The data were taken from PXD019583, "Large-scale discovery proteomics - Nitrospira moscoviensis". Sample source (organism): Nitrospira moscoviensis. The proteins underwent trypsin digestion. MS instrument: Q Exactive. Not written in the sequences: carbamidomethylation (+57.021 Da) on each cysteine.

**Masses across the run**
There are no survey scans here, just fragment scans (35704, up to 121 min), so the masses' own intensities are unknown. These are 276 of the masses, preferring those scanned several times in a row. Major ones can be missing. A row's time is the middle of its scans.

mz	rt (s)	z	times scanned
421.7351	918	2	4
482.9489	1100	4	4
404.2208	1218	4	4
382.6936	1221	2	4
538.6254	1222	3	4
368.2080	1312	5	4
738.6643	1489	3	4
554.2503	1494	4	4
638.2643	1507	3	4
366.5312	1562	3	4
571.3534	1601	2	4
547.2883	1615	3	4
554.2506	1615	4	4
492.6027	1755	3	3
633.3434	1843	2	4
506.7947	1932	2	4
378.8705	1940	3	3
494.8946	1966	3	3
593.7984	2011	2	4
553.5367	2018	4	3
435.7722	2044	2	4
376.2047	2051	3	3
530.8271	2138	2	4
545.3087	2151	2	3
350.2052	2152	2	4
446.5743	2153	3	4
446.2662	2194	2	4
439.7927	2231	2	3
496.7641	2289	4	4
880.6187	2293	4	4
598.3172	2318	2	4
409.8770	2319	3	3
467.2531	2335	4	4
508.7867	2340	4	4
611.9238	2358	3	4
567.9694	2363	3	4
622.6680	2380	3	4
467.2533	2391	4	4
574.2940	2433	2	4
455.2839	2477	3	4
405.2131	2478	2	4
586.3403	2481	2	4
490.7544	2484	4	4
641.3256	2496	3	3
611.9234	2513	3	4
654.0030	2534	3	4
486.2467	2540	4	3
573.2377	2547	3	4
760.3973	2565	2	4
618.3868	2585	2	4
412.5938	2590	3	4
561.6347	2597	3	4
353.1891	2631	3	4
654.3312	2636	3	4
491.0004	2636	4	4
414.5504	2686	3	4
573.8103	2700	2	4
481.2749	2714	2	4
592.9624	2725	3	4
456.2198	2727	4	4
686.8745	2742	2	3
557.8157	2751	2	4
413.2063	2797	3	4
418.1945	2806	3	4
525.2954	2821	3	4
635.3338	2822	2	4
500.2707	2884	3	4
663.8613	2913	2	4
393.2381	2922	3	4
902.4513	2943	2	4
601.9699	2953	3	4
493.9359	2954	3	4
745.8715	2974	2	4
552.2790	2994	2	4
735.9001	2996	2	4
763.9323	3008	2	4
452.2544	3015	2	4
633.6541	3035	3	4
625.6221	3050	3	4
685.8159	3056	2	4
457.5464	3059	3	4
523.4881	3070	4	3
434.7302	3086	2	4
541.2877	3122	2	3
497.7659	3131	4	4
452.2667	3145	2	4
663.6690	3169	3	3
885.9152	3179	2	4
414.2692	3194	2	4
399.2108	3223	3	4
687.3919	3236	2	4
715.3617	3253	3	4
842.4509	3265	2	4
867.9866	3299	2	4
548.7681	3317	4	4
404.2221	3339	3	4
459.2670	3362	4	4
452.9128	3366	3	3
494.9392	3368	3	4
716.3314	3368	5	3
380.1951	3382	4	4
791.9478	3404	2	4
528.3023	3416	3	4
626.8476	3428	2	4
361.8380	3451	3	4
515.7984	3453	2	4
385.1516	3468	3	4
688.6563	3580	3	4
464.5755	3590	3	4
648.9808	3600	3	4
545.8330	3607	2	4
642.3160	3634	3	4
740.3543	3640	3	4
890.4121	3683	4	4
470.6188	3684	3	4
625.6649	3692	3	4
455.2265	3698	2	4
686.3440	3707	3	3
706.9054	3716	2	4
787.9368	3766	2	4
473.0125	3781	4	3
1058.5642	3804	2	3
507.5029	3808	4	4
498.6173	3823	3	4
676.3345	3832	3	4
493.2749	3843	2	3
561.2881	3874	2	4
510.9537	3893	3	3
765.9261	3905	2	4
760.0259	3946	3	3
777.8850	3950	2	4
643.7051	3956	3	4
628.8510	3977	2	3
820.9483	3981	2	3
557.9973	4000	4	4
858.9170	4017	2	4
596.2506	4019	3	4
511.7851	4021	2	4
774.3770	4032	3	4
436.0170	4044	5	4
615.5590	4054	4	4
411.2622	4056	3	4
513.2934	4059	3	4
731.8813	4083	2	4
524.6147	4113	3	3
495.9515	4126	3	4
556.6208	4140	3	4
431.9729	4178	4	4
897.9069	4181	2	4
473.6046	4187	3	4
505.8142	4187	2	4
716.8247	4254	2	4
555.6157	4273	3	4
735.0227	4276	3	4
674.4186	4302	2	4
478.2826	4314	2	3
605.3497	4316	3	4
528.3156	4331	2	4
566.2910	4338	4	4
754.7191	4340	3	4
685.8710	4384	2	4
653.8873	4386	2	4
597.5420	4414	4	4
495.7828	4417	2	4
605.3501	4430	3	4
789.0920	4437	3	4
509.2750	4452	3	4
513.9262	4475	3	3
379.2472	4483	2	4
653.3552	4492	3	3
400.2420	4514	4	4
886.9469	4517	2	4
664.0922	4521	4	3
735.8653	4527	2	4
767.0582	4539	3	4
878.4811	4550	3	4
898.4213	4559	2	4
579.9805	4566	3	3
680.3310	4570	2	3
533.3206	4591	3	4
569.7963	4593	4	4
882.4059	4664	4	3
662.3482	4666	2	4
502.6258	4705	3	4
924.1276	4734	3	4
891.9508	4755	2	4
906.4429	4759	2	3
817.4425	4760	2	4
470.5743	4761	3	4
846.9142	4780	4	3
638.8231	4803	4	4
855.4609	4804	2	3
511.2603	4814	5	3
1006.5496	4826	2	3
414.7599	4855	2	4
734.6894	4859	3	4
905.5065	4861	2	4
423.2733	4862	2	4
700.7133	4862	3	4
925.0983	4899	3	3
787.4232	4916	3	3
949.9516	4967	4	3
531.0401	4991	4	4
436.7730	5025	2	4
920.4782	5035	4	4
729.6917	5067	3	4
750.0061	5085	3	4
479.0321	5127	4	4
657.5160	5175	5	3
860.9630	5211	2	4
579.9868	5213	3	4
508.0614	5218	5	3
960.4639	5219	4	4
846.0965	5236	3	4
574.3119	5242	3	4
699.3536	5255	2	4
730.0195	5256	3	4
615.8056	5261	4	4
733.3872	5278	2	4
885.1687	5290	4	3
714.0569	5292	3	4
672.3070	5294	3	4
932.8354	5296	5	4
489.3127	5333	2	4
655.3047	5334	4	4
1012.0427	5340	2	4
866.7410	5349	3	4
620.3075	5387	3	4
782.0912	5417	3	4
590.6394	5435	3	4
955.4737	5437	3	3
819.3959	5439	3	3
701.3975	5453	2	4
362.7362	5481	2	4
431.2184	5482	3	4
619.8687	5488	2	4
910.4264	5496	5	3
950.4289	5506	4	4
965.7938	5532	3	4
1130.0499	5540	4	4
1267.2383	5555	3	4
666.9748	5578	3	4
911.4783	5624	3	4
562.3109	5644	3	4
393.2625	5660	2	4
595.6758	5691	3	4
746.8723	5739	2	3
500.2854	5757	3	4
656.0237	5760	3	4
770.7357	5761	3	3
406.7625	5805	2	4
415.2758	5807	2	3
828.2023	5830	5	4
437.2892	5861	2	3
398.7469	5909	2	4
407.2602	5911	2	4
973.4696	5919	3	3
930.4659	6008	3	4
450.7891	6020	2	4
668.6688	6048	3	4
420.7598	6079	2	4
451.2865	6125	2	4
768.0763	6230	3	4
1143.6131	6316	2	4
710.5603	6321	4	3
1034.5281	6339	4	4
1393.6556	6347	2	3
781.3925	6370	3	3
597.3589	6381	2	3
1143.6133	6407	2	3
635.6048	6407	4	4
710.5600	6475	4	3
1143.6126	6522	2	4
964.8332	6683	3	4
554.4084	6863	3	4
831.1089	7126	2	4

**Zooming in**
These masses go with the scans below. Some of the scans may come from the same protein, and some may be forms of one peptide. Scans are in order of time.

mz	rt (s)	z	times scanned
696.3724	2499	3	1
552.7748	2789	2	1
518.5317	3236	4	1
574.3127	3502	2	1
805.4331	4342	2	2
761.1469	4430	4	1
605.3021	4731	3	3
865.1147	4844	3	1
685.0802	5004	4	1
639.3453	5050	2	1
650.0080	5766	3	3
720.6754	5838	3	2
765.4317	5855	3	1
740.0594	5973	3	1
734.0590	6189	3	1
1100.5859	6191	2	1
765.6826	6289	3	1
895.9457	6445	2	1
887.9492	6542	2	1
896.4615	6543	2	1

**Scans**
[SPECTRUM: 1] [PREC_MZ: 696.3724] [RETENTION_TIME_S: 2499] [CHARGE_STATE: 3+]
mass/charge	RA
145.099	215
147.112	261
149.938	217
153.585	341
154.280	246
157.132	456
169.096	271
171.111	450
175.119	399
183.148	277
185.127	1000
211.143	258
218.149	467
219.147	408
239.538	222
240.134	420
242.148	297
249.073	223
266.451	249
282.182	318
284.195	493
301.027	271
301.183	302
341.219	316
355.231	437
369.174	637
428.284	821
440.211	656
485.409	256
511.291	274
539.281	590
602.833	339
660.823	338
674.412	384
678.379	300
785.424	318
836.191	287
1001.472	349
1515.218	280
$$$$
Fragment assignments:
185.127,b2
428.284,y4
284.195,b3
218.149,y2
157.132,a2
355.231,b4
240.134,AAP internal
660.823,y14^2+
242.148,AVA internal
147.112,y1
Assignment: IAVAVLAEHM[+15.9949]GHGGSAAAPLAK
Reliability: 90%
From: Penicillin-binding protein 2 (mrdA, A0A0K2G8K4)

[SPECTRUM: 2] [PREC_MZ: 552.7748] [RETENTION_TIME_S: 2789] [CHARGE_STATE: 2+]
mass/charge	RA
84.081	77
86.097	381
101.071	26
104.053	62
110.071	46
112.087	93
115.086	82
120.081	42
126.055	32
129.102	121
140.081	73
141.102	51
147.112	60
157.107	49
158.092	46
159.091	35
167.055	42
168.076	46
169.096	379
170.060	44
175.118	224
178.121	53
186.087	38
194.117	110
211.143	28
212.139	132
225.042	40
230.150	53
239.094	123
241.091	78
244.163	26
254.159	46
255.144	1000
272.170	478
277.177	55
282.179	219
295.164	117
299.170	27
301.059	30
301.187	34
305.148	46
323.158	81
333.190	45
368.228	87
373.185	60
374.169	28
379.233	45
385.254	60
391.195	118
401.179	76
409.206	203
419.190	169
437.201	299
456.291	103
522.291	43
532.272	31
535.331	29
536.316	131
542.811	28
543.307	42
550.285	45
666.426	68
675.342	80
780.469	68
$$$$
Fragment assignments:
86.097,imm(L/I)
129.102,y1-H2O
675.342,y6
84.081,imm(K-NH3)
104.053,imm(M)
147.112,y1
168.076,b2-H2O
158.092,a2
333.190,y2
186.087,b2
159.091,imm(W)
299.170,b3
101.071,a1
Assignment: QGIMPSSAWK
Reliability: 90%
From: Penicillin-binding protein 2 (mrdA, A0A0K2G8K4)

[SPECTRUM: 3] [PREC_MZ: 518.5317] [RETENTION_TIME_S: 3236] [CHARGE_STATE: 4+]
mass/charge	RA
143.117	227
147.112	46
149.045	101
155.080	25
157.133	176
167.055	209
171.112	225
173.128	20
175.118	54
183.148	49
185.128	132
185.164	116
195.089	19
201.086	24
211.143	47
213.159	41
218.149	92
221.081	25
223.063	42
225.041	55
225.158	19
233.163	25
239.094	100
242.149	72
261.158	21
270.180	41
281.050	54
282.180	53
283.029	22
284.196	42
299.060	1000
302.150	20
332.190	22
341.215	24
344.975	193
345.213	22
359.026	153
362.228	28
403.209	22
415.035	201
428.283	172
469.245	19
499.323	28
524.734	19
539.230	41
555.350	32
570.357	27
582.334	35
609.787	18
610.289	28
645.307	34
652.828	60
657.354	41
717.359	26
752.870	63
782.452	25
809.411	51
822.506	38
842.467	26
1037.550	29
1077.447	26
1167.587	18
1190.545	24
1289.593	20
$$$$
Against scan 1, the neutral mass is about 16.00 Da lighter. Recurring here: scan 1's b2, b3, y1, y2 and y4. Shifted by that mass, divided by the ion's charge: scan 1's y14^2+ to 652.828.
Fragment assignments:
157.133,a2
428.283,y4
185.128,b2
218.149,y2
242.149,AVA internal
752.870,y16^2+
652.828,y14^2+
282.180,APL internal
809.411,y17^2+
147.112,y1
284.196,b3
270.180,VAV internal
499.323,y5
570.357,y6
842.467,y10
717.359,y15^2+
341.215,AVAV internal
1167.587,y13
Assignment: IAVAVLAEHMGHGGSAAAPLAK
Reliability: 99%
From: Penicillin-binding protein 2 (mrdA, A0A0K2G8K4)

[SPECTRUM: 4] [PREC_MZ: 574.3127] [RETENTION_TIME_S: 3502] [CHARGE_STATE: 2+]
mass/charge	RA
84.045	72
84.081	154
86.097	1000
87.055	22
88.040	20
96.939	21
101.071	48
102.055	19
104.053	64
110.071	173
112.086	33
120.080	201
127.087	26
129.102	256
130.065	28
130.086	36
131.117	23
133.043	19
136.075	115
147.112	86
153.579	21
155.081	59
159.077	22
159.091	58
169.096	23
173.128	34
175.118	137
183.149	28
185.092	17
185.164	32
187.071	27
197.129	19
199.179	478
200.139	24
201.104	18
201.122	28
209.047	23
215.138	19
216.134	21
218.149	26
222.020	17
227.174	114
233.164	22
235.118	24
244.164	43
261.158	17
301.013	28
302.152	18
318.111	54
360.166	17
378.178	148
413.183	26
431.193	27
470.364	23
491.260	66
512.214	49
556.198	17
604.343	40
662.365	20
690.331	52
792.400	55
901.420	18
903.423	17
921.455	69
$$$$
Fragment assignments:
86.097,imm(L/I)
199.179,a2
129.102,y1-H2O
84.081,imm(K-NH3)
378.178,y3
227.174,b2
147.112,y1
84.045,imm(E-H2O)
921.455,y8
491.260,y4
104.053,imm(M)
792.400,y7
318.111,EGM internal
604.343,y5
130.086,y1-NH3
201.122,y2-NH3
187.071,EG internal
431.193,IEGM internal
218.149,y2
200.139,y2-H2O
159.077,EG-CO internal
102.055,imm(E)
133.043,imm(C(cam))
302.152,GML internal
360.166,y3-H2O
903.423,y8-H2O
Assignment: LIEGMLICAK
Reliability: 99%
From: Formate dehydrogenase, beta subunit (fdsB, A0A0K2GGX0)

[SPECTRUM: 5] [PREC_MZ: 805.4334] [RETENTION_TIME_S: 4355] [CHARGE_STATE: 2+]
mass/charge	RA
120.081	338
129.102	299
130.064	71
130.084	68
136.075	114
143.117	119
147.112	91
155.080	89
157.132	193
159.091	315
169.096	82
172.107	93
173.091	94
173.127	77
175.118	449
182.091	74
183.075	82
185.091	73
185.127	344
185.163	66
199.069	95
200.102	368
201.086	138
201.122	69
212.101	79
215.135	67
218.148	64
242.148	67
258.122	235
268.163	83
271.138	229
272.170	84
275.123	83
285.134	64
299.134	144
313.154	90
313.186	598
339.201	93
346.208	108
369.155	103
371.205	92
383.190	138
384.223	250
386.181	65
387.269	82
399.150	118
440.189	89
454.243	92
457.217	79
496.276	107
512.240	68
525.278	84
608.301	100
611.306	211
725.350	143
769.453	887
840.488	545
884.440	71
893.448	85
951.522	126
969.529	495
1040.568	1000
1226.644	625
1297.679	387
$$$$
Fragment assignments:
1040.568,y10
769.453,y7
1226.644,y11
313.186,b3
840.488,y8
969.529,y9
175.118,y1
1297.679,y12
200.102,AQ internal
185.127,b2
159.091,imm(W)
384.223,b4
258.122,AW internal
271.138,AQA internal
157.132,a2
201.086,AE internal
383.190,PGVE internal
951.522,y9-H2O
496.276,PGVEL internal
173.091,AE-CO internal
172.107,AQ-CO internal
155.080,PG internal
169.096,AP internal
183.075,AE-H2O internal
387.269,y3
457.217,AQAW internal
386.181,QAW internal
Assignment: LAQAWAEAPGVELVR
Reliability: 99%
From: Formate dehydrogenase, beta subunit (fdsB, A0A0K2GGX0)

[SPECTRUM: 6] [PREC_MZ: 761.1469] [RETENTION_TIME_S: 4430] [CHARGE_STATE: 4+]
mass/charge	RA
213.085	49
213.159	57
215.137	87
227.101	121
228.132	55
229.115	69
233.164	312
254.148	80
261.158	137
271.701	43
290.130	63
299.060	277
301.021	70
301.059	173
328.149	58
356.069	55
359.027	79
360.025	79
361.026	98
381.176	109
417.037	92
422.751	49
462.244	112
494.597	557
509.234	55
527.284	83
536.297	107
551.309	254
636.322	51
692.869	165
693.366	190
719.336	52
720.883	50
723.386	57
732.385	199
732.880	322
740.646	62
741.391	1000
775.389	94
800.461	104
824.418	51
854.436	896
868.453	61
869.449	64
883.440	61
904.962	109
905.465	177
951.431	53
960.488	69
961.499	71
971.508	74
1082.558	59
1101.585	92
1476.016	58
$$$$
Fragment assignments:
741.391,y15^2+
854.436,y17^2+
494.597,y15^3+
732.880,y15-NH3^2+
233.164,a2
551.309,y11^2+
732.385,y15-H2O^2+
693.366,y14^2+ isotope
905.465,y18^2+ isotope
692.869,y14^2+
261.158,b2
227.101,PE internal
462.244,y14^3+
381.176,PPAD internal
904.962,y18^2+
775.389,b8
215.137,LT internal
971.508,b10-H2O
961.499,y19^2+
328.149,TPE internal
Assignment: FLADGLTGLTELTPEPPADGSSASGKPVRR selected as M+2
Reliability: 90%
From: Uncharacterized protein (NITMOv2_3826, A0A0K2GGX9)

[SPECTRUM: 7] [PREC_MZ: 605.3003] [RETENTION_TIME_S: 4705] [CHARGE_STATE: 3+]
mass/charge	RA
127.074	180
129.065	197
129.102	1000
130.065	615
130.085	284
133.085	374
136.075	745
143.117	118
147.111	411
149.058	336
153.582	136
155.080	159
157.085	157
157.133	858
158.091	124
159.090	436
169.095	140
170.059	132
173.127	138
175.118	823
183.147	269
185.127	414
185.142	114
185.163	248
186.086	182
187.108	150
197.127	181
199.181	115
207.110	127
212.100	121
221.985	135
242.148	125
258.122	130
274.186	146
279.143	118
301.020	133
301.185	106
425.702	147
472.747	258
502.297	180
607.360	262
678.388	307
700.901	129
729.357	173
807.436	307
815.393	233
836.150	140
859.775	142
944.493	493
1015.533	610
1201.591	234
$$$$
Fragment assignments:
157.133,a2
175.118,y1
1015.533,y9
944.493,y8
159.090,imm(W)
185.127,b2
678.388,y6
807.436,y7
607.360,y5
472.747,y8^2+
1201.591,y10
815.393,y15^2+
129.065,AG internal
186.086,GQ internal
729.357,y13^2+
258.122,AW internal
242.148,b3
158.091,y1-NH3
Assignment: IAGDGQAWAHEAATFLR
Reliability: 99%
From: 6-phosphogluconolactonase (pgl, A0A0K2G6Y4)

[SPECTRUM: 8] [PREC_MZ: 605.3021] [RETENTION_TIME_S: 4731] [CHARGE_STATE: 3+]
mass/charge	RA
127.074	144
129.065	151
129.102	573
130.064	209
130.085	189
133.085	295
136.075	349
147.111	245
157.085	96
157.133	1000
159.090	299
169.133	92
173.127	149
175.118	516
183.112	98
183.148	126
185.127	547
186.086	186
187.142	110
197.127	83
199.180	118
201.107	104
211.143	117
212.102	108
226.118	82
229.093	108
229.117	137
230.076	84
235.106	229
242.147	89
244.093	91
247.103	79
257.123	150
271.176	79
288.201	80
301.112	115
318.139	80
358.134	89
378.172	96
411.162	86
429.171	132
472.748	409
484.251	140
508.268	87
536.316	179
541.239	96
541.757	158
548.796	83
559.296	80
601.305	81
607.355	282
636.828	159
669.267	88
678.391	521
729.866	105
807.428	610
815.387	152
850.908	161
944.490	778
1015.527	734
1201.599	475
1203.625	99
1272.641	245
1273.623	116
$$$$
The same precursor as scan 7 and at about the same time. Shared peaks include scan 7's y5, y6, y7, y8, y8^2+, y9, y10 and y15^2+.
Fragment assignments:
157.133,a2
944.490,y8
1015.527,y9
807.428,y7
185.127,b2
678.391,y6
175.118,y1
1201.599,y10
472.748,y8^2+
159.090,imm(W)
607.355,y5
1272.641,y11
186.086,GQ internal
536.316,y4
850.908,y16^2+
636.828,y11^2+
815.387,y15^2+
129.065,AG internal
257.123,GQA internal
301.112,DGQ internal
244.093,AGD internal
242.147,b3
358.134,GDGQ internal
508.268,y9^2+
230.076,GDG internal
601.305,y10^2+
288.201,y2
271.176,y2-NH3
Assignment: IAGDGQAWAHEAATFLR
Reliability: 99%
From: 6-phosphogluconolactonase (pgl, A0A0K2G6Y4)

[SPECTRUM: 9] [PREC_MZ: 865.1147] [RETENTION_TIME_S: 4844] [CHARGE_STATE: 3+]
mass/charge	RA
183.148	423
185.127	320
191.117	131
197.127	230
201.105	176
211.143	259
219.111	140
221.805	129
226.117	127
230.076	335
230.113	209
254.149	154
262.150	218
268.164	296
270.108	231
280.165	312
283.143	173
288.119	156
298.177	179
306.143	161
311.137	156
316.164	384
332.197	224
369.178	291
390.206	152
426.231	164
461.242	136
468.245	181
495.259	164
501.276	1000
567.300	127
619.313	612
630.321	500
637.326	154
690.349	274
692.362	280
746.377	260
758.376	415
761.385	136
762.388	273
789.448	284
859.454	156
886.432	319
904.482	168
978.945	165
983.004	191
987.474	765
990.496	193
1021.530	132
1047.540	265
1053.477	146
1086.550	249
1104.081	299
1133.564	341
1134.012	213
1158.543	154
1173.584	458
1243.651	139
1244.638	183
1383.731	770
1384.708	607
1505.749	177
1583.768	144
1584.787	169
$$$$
Fragment assignments:
619.313,b11^2+
1104.081,y19^2+
369.178,b4-H2O
1047.540,y18^2+
746.377,y6
270.108,b3-H2O
990.496,y8
983.004,y17^2+
859.454,y7
288.119,b3
390.206,y3
1243.651,y11
Assignment: DATVIESHRLDLPGVMIQVESQR
Reliability: 90%
From: Penicillin-binding protein 2 (mrdA, A0A0K2G8K4)

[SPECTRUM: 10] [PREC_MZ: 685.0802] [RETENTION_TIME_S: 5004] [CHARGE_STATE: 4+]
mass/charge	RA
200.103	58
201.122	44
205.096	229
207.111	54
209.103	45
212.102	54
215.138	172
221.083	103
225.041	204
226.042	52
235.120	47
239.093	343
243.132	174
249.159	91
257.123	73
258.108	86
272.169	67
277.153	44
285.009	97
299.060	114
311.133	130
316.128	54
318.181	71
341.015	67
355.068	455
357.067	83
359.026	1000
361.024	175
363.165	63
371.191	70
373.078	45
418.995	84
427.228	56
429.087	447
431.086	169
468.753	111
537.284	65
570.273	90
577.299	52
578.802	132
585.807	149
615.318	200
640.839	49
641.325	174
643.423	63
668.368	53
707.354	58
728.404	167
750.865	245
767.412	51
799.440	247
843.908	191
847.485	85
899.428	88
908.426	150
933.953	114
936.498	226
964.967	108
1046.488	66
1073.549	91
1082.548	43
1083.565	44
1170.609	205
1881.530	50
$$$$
Fragment assignments:
799.440,y8
750.865,y14^2+
205.096,b2
936.498,y9
1170.609,y11
615.318,y6
843.908,y15^2+
641.325,y12-NH3^2+
728.404,y7
908.426,y16^2+
585.807,y11^2+
468.753,y9^2+
964.967,y17^2+
1073.549,y10
899.428,y16-H2O^2+
318.181,b3
371.191,LEQ internal
272.169,y2
1046.488,y18^2+
537.284,y10^2+
363.165,QAY internal
707.354,y13^2+
577.299,y11-NH3^2+
640.839,y12-H2O^2+
Assignment: GFLEQAYLEWSDQPHHALGGQTPR
Reliability: 99%
From: Uncharacterized protein (NITMOv2_3826, A0A0K2GGX9)

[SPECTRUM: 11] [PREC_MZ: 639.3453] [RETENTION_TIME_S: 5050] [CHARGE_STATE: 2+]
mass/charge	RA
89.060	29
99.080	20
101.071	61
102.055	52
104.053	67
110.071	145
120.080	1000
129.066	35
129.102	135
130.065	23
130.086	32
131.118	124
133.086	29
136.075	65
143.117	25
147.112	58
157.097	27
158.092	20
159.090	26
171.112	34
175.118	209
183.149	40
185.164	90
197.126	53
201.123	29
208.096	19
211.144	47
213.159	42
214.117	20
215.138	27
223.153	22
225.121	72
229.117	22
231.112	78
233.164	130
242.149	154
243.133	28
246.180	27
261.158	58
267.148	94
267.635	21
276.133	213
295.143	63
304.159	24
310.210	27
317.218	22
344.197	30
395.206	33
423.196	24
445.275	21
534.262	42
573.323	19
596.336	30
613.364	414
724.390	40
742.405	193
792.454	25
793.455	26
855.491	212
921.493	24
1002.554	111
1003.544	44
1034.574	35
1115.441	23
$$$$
Fragment assignments:
120.080,imm(F)
613.364,y5
276.133,b3
855.491,y7
175.118,y1
742.405,y6
233.164,FL-CO internal
1002.554,y8
267.148,FF-CO internal
185.164,LV-CO internal
225.121,LE-H2O internal
295.143,FF internal
101.071,a2
261.158,FL internal
102.055,imm(E)
211.144,PL internal
213.159,LV internal
183.149,PL-CO internal
724.390,y6-H2O
129.066,b2
395.206,a4
596.336,y5-NH3
201.123,VE-CO internal
243.133,LE internal
310.210,PLV internal
215.138,LE-CO internal
304.159,y2
423.196,b4
229.117,VE internal
158.092,y1-NH3
Assignment: GAFFLEPLVER
Reliability: 99%
From: Formate dehydrogenase, beta subunit (fdsB, A0A0K2GGX0)

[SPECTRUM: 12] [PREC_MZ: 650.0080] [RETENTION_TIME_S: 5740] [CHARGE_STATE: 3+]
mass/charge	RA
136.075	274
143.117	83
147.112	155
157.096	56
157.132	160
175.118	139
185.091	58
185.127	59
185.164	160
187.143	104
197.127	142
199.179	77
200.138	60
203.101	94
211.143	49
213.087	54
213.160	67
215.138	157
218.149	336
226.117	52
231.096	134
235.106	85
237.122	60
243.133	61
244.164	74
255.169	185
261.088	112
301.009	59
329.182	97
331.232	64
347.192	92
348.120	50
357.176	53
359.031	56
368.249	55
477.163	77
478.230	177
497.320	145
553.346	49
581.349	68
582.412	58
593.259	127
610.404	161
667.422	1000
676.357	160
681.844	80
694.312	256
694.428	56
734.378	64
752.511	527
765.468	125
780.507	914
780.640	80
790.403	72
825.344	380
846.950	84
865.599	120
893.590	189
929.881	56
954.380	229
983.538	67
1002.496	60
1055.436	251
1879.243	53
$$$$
Fragment assignments:
667.422,b6
780.507,b7
752.511,a7
825.344,y7
218.149,y2
694.312,y6
1055.436,y9
954.380,y8
893.590,b8
478.230,y4
610.404,b5
185.164,VL-CO internal
215.138,LT internal
147.112,y1
497.320,b4
197.127,LT-H2O internal
231.096,TE internal
593.259,y5
865.599,a8
261.088,EM internal
187.143,LT-CO internal
329.182,y3-H2O
203.101,TE-CO internal
347.192,y3
477.163,EMTD internal
213.160,VL internal
200.138,y2-H2O
213.087,TE-H2O internal
348.120,MTD internal
553.346,b10-H2O^2+
Assignment: RQVLLGILTEMTDMEAK
Reliability: 99%
From: Uncharacterized protein (NITMOv2_1962, A0A0K2GBY4)

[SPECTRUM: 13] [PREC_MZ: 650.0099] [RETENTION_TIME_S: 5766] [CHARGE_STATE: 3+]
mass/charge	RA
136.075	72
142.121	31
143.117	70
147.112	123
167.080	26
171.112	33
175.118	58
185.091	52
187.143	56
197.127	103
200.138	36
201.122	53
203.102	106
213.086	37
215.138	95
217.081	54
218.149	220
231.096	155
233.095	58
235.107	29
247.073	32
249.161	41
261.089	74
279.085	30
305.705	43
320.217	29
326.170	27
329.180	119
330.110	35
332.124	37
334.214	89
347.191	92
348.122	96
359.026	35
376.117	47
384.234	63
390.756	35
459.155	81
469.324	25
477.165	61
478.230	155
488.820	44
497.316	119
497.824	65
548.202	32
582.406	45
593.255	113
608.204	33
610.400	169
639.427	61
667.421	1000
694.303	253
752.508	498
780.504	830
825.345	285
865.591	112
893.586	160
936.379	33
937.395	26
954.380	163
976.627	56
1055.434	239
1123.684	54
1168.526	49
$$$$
Same precursor as scan 12 and at about the same time. The peaks in common include scan 12's y2, y3, y4, y5, y6, y7, y8 and y9.
Fragment assignments:
667.421,b6
780.504,b7
752.508,a7
825.345,y7
694.303,y6
1055.434,y9
218.149,y2
610.400,b5
954.380,y8
893.586,b8
231.096,TE internal
478.230,y4
147.112,y1
329.180,y3-H2O
497.316,b4
593.255,y5
865.591,a8
203.102,TE-CO internal
197.127,LT-H2O internal
348.122,MTD internal
215.138,LT internal
347.191,y3
334.214,b6^2+
261.089,EM internal
143.117,LG-CO internal
497.824,b9^2+
384.234,b3
477.165,EMTD internal
639.427,a6
233.095,MT internal
976.627,b9-H2O
187.143,LT-CO internal
217.081,TD internal
1123.684,b10
201.122,y2-NH3
1168.526,y10
376.117,DME internal
582.406,a5
488.820,b9-H2O^2+
305.705,b5^2+
249.161,b4^2+
332.124,MEA internal
213.086,TE-H2O internal
200.138,y2-H2O
390.756,b7^2+
330.110,MTD-H2O internal
171.112,LG internal
936.379,y8-H2O
247.073,DM internal
469.324,a4
Assignment: RQVLLGILTEMTDMEAK
Reliability: 99%
From: Uncharacterized protein (NITMOv2_1962, A0A0K2GBY4)

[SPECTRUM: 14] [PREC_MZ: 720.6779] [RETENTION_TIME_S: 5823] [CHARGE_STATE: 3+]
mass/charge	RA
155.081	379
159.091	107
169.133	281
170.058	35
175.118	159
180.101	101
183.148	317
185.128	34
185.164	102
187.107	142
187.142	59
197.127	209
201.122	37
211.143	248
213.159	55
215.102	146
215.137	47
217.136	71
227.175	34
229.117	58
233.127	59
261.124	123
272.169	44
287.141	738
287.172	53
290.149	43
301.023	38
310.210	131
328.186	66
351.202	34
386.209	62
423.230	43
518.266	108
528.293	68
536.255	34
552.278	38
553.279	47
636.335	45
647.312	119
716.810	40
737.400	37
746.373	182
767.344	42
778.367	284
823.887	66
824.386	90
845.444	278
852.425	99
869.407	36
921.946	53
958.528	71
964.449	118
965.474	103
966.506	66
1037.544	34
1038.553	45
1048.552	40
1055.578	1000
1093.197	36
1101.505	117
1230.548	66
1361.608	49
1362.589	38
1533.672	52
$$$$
Fragment assignments:
155.081,b2
778.367,y6
175.118,y1
310.210,PVL internal
964.449,y7
1101.505,y8
159.091,imm(W)
824.386,y13^2+ isotope
823.887,y13^2+
1230.548,y9
921.946,y15^2+
1533.672,y12
1361.608,y10
423.230,y3
290.149,a3
767.344,y12^2+
716.810,y11^2+
552.278,y4
869.407,b15^2+
Assignment: GPYPVLTAMEHWPEEFTR
Reliability: 99%
From: Formate dehydrogenase, beta subunit (fdsB, A0A0K2GGX0)

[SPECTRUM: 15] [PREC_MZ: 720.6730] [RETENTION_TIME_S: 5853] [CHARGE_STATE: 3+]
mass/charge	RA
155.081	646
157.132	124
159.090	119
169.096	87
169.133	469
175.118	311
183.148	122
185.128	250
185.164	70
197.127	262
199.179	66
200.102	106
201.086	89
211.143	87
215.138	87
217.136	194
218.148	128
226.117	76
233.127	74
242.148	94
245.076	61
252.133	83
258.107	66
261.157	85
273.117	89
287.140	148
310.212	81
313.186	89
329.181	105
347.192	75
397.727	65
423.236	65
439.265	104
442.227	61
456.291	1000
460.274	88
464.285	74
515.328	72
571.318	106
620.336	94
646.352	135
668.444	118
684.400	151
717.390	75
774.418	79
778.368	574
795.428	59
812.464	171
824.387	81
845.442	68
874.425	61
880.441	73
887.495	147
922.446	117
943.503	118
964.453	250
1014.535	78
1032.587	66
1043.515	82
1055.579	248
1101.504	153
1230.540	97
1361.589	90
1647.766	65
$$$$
Same precursor as scan 14 and at about the same time. Shared peaks include scan 14's b2, y1, y3, y6, y7, y8, y9 and y10.
Fragment assignments:
155.081,b2
778.368,y6
175.118,y1
964.453,y7
1101.504,y8
159.090,imm(W)
1230.540,y9
1361.589,y10
310.212,PVL internal
423.236,y3
Assignment: GPYPVLTAMEHWPEEFTR
Reliability: 90%
From: Formate dehydrogenase, beta subunit (fdsB, A0A0K2GGX0)

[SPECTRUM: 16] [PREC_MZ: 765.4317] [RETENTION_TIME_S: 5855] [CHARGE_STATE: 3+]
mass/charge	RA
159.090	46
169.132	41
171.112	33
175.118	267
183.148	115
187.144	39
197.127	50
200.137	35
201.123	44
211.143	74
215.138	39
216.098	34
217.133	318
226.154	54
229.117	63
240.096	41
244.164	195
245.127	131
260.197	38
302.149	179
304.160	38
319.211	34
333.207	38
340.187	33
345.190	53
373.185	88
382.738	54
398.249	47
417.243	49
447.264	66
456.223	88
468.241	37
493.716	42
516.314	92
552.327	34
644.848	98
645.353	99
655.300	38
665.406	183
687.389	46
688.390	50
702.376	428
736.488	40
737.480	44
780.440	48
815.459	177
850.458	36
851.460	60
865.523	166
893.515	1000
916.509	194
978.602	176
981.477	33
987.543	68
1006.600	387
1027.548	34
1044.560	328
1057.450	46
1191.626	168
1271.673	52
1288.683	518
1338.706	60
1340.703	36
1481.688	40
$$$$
Fragment assignments:
893.515,b8
1288.683,y12
702.376,y6
1006.600,b9
1044.560,y10
217.133,PF-CO internal
175.118,y1
916.509,y8
665.406,b6
302.149,PFG internal
815.459,y7
978.602,a9
1191.626,y11
865.523,a8
245.127,PF internal
183.148,IP-CO internal
645.353,y5
644.848,y12^2+
516.314,y4
373.185,PFGA internal
211.143,IP internal
987.543,y9
447.264,b8^2+
229.117,VE internal
382.738,b7^2+
197.127,TL-H2O internal
417.243,y3
398.249,b3
201.123,VE-CO internal
187.144,TL-CO internal
215.138,TL internal
333.207,b6^2+
304.160,y2
552.327,b5
340.187,EIP internal
171.112,GL internal
Assignment: IRQPGLVEIPFGATLGEVLER
Reliability: 99%
From: Formate dehydrogenase, beta subunit (fdsB, A0A0K2GGX0)

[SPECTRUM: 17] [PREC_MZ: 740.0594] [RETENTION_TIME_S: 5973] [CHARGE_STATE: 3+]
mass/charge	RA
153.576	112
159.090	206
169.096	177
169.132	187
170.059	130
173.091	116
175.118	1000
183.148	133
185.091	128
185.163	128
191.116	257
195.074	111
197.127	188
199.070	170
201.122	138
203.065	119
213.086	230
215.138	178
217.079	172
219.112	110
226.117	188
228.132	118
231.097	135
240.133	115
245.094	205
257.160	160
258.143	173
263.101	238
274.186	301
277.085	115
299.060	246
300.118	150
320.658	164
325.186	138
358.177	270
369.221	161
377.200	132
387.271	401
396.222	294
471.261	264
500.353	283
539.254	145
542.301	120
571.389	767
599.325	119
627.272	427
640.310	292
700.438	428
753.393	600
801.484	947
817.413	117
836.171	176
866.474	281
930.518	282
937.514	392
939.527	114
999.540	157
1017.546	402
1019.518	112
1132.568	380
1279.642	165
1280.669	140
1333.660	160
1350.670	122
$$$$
Fragment assignments:
175.118,y1
801.484,y7
571.389,y5
753.393,b7
700.438,y6
1017.546,y9
387.271,y3
937.514,b9
1132.568,y10
274.186,y2
396.222,b4
640.310,b6
500.353,y4
930.518,y8
866.474,b8
358.177,PM[+15.9949]L internal
471.261,PM[+15.9949]LL internal
191.116,AF-CO internal
263.101,FD internal
213.086,ET-H2O internal
245.094,PM[+15.9949] internal
226.117,QP internal
197.127,PV internal
169.132,PV-CO internal
169.096,b2
217.079,SE internal
199.070,SE-H2O internal
1279.642,y11
1333.660,y12-NH3
257.160,y2-NH3
999.540,y9-H2O
325.186,PVQ internal
231.097,ET internal
1350.670,y12
542.301,PM[+15.9949]LLA internal
203.065,DS internal
228.132,VQ internal
219.112,AF internal
Assignment: APVQPM[+15.9949]LLAFDSETEALLVR selected as M+2
Reliability: 99%
From: Uncharacterized protein (NITMOv2_1962, A0A0K2GBY4)

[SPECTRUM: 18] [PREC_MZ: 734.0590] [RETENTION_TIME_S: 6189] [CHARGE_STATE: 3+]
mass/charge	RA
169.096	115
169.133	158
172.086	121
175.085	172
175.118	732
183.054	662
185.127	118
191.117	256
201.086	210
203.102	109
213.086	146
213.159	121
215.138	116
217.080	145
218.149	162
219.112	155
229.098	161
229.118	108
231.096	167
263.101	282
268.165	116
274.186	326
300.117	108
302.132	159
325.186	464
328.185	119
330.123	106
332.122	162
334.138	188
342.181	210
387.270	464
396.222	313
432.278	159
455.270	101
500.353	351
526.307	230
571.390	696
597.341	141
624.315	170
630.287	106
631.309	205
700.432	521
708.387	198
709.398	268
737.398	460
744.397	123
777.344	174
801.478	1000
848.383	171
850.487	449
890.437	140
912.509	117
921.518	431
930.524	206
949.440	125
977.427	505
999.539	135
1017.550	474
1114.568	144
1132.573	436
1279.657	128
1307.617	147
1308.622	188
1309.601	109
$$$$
Fragment assignments:
801.478,y7
175.118,y1
571.390,y5
700.432,y6
1017.550,y9
325.186,PVQ internal
387.270,y3
737.398,b7
850.487,b8
1132.573,y10
921.518,b9
500.353,y4
274.186,y2
396.222,b4
263.101,FD internal
709.398,a7
191.117,AF-CO internal
526.307,PMLLA internal
342.181,PML internal
201.086,EA internal
930.524,y8
334.138,AFD internal
624.315,b6
231.096,ET internal
229.098,PM internal
302.132,TEA internal
219.112,AF internal
213.086,ET-H2O internal
217.080,SE internal
1114.568,y10-H2O
999.539,y9-H2O
1279.657,y11
213.159,LV internal
185.127,LA internal
912.509,y8-H2O
268.165,b3
169.096,b2
203.102,ET-CO internal
455.270,PMLL internal
Assignment: APVQPMLLAFDSETEALLVR
Reliability: 99%
From: Uncharacterized protein (NITMOv2_1962, A0A0K2GBY4)

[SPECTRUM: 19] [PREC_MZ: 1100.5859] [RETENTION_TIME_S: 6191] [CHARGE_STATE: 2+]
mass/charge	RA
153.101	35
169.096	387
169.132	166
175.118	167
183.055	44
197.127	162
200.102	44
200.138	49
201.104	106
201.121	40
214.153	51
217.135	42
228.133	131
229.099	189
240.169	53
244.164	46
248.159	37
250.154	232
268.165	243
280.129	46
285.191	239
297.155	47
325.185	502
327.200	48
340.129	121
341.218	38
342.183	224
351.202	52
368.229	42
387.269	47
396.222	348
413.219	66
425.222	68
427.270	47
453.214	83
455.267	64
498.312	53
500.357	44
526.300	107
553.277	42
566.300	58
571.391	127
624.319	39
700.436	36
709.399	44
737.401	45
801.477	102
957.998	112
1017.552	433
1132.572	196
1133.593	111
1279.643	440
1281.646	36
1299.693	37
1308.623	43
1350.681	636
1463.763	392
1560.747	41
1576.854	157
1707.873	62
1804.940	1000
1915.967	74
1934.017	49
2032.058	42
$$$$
The same neutral mass as scan 18, at another charge and at about the same time. Shared peaks include scan 18's y3, y4, y5, y6, y7, y9, y10 and y11.
Fragment assignments:
1804.940,y16
1350.681,y12
325.185,PVQ internal
1279.643,y11
1017.552,y9
1463.763,y13
169.096,b2
396.222,b4
268.165,b3
250.154,b3-H2O
342.183,PML internal
1132.572,y10
229.099,PM internal
175.118,y1
169.132,PV-CO internal
197.127,PV internal
1576.854,y14
228.133,VQ internal
571.391,y5
957.998,y17-H2O^2+
526.300,PMLLA internal
201.104,PM-CO internal
801.477,y7
1915.967,y17-NH3
455.267,PMLL internal
1707.873,y15
240.169,a3
200.138,VQ-CO internal
387.269,y3
737.401,b7
709.399,a7
500.357,y4
2032.058,y18
368.229,a4
553.277,PVQPM internal
624.319,b6
700.436,y6
Assignment: APVQPMLLAFDSETEALLVR
Reliability: 99%
From: Uncharacterized protein (NITMOv2_1962, A0A0K2GBY4)

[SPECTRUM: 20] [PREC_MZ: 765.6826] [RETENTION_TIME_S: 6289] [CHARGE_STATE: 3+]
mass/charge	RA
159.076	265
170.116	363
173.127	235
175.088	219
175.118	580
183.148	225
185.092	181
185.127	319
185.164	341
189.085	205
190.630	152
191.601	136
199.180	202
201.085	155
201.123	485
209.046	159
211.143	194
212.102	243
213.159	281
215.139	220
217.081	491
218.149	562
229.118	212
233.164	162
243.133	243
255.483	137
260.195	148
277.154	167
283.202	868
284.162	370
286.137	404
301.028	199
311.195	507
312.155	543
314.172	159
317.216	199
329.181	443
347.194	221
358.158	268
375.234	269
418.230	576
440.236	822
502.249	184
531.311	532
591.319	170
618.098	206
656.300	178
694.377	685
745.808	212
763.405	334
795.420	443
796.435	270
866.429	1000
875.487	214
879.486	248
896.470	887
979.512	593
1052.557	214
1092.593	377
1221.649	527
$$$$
Fragment assignments: -
Assignment: unidentified

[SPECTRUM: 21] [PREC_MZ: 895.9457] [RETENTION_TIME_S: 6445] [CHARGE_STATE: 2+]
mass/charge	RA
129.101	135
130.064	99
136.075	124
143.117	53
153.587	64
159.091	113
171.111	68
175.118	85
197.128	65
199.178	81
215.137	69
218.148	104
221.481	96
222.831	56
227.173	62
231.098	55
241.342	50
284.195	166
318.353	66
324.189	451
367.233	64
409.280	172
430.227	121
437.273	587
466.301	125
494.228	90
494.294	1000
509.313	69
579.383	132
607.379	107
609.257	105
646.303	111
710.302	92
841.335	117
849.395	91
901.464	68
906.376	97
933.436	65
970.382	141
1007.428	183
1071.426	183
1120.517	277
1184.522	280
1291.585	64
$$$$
Fragment assignments:
494.294,b5
437.273,b4
324.189,b3
1184.522,y10
1120.517,y10-CH4SO
1071.426,y9
1007.428,y9-CH4SO
409.280,a4
284.195,LLG internal
970.382,y8
129.101,y1-H2O
579.383,a6
466.301,a5
430.227,y4-CH4SO
841.335,y7
646.303,y6-CH4SO
607.379,b6
609.257,y5
218.148,y2
710.302,y6
494.228,y4
199.178,LL-CO internal
215.137,LT internal
171.111,LG internal
197.128,LT-H2O internal
227.173,LL internal
231.098,TE internal
143.117,LG-CO internal
Assignment: [-17.0265]-QVLLGILTEMTDM[+15.9949]EAK
Reliability: 99%
From: Uncharacterized protein (NITMOv2_1962, A0A0K2GBY4)

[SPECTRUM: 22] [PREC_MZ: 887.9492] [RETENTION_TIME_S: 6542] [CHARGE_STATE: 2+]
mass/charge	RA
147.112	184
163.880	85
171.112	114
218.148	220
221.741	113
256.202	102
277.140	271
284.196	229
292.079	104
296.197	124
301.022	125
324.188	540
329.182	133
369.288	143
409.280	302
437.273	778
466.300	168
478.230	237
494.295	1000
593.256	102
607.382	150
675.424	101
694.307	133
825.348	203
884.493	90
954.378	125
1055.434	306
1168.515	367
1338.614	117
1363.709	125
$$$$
Relative to scan 21, the neutral mass is about 15.99 Da lighter. The peaks in common include scan 21's b3, b4, b5, b6 and y2. Moved by the same mass: scan 21's y4 to 478.230, y5 to 593.256, y6 to 694.307, y7 to 825.348, y8 to 954.378.
Fragment assignments:
494.295,b5
437.273,b4
324.188,b3
1168.515,y10
1055.434,y9
409.280,a4
478.230,y4
284.196,LLG internal
218.148,y2
825.348,y7
147.112,y1
466.300,a5
607.382,b6
329.182,y3-H2O
694.307,y6
954.378,y8
296.197,a3
1338.614,y12
171.112,LG internal
593.256,y5
Assignment: [-17.0265]-QVLLGILTEMTDMEAK
Reliability: 99%
From: Uncharacterized protein (NITMOv2_1962, A0A0K2GBY4)

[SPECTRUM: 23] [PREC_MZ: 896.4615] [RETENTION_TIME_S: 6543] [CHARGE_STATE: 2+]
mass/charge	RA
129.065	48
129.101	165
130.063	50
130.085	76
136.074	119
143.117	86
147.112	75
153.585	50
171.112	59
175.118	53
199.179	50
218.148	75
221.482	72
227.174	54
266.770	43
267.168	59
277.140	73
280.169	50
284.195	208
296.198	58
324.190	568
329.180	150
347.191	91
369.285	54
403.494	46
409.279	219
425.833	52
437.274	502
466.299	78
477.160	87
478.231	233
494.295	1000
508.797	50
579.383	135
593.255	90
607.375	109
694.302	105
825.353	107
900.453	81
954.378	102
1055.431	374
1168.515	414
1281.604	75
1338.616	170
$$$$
Relative to scan 22, this peptide measures about 17.02 Da heavier. Recurring here: scan 22's y2, y4, y5, y6, y8, y9, y10 and y12.
Fragment assignments:
494.295,b5-NH3
324.190,b3-NH3
437.274,b4-NH3
1168.515,y10
1055.431,y9
478.231,y4
284.195,LLG internal
1338.616,y12
129.101,y1-H2O
329.180,y3-H2O
607.375,b6-NH3
694.302,y6
954.378,y8
347.191,y3
593.255,y5
477.160,EMTD internal
143.117,LG-CO internal
130.085,y1-NH3
147.112,y1
1281.604,y11
218.148,y2
171.112,LG internal
227.174,LL internal
199.179,LL-CO internal
Assignment: QVLLGILTEMTDMEAK
Reliability: 99%
From: Uncharacterized protein (NITMOv2_1962, A0A0K2GBY4)

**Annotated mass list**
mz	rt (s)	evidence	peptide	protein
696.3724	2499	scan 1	IAVAVLAEHM[+15.9949]GHGGSAAAPLAK	mrdA
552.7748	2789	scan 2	QGIMPSSAWK	mrdA
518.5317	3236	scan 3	IAVAVLAEHMGHGGSAAAPLAK	mrdA
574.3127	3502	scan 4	LIEGMLICAK	fdsB
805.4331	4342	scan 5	LAQAWAEAPGVELVR	fdsB
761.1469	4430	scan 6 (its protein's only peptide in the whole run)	FLADGLTGLTELTPEPPADGSSASGKPVRR selected as M+2	Uncharacterized protein (A0A0K2GGX9) (rests on one peptide)
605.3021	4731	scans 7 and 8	IAGDGQAWAHEAATFLR	pgl
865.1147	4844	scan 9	DATVIESHRLDLPGVMIQVESQR	mrdA
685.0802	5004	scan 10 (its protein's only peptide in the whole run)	GFLEQAYLEWSDQPHHALGGQTPR	Uncharacterized protein (A0A0K2GGX9) (rests on one peptide)
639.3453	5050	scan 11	GAFFLEPLVER	fdsB
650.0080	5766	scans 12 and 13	RQVLLGILTEMTDMEAK	Uncharacterized protein (A0A0K2GBY4)
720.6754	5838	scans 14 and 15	GPYPVLTAMEHWPEEFTR	fdsB
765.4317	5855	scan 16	IRQPGLVEIPFGATLGEVLER	fdsB
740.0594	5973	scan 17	APVQPM[+15.9949]LLAFDSETEALLVR selected as M+2	Uncharacterized protein (A0A0K2GBY4)
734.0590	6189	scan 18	APVQPMLLAFDSETEALLVR	Uncharacterized protein (A0A0K2GBY4)
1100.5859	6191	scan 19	APVQPMLLAFDSETEALLVR	Uncharacterized protein (A0A0K2GBY4)
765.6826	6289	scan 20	not assigned	-
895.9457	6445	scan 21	[-17.0265]-QVLLGILTEMTDM[+15.9949]EAK	Uncharacterized protein (A0A0K2GBY4)
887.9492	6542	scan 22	[-17.0265]-QVLLGILTEMTDMEAK	Uncharacterized protein (A0A0K2GBY4)
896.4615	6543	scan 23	QVLLGILTEMTDMEAK	Uncharacterized protein (A0A0K2GBY4)

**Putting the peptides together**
- Scans 1, 2, 3 and 9: 3 peptides of Penicillin-binding protein 2 (mrdA, A0A0K2G8K4). These scans cover residues 137-159, 415-424 and 569-590 of its 622 residues.
- Scans 4, 5, 11, 14, 15 and 16: 5 peptides of Formate dehydrogenase, beta subunit (fdsB, A0A0K2GGX0). These scans cover residues 48-62, 67-77, 215-224, 355-375 and 502-519 of its 528 residues.
- Scans 6 and 10: 2 peptides of Uncharacterized protein (NITMOv2_3826, A0A0K2GGX9). These scans cover residues 267-296 and 385-408 of its 458 residues.
- Scans 12, 13, 17, 18, 19, 21, 22 and 23: 3 peptides of Uncharacterized protein (NITMOv2_1962, A0A0K2GBY4). These scans cover residues 31-50 and 97-113 of its 129 residues.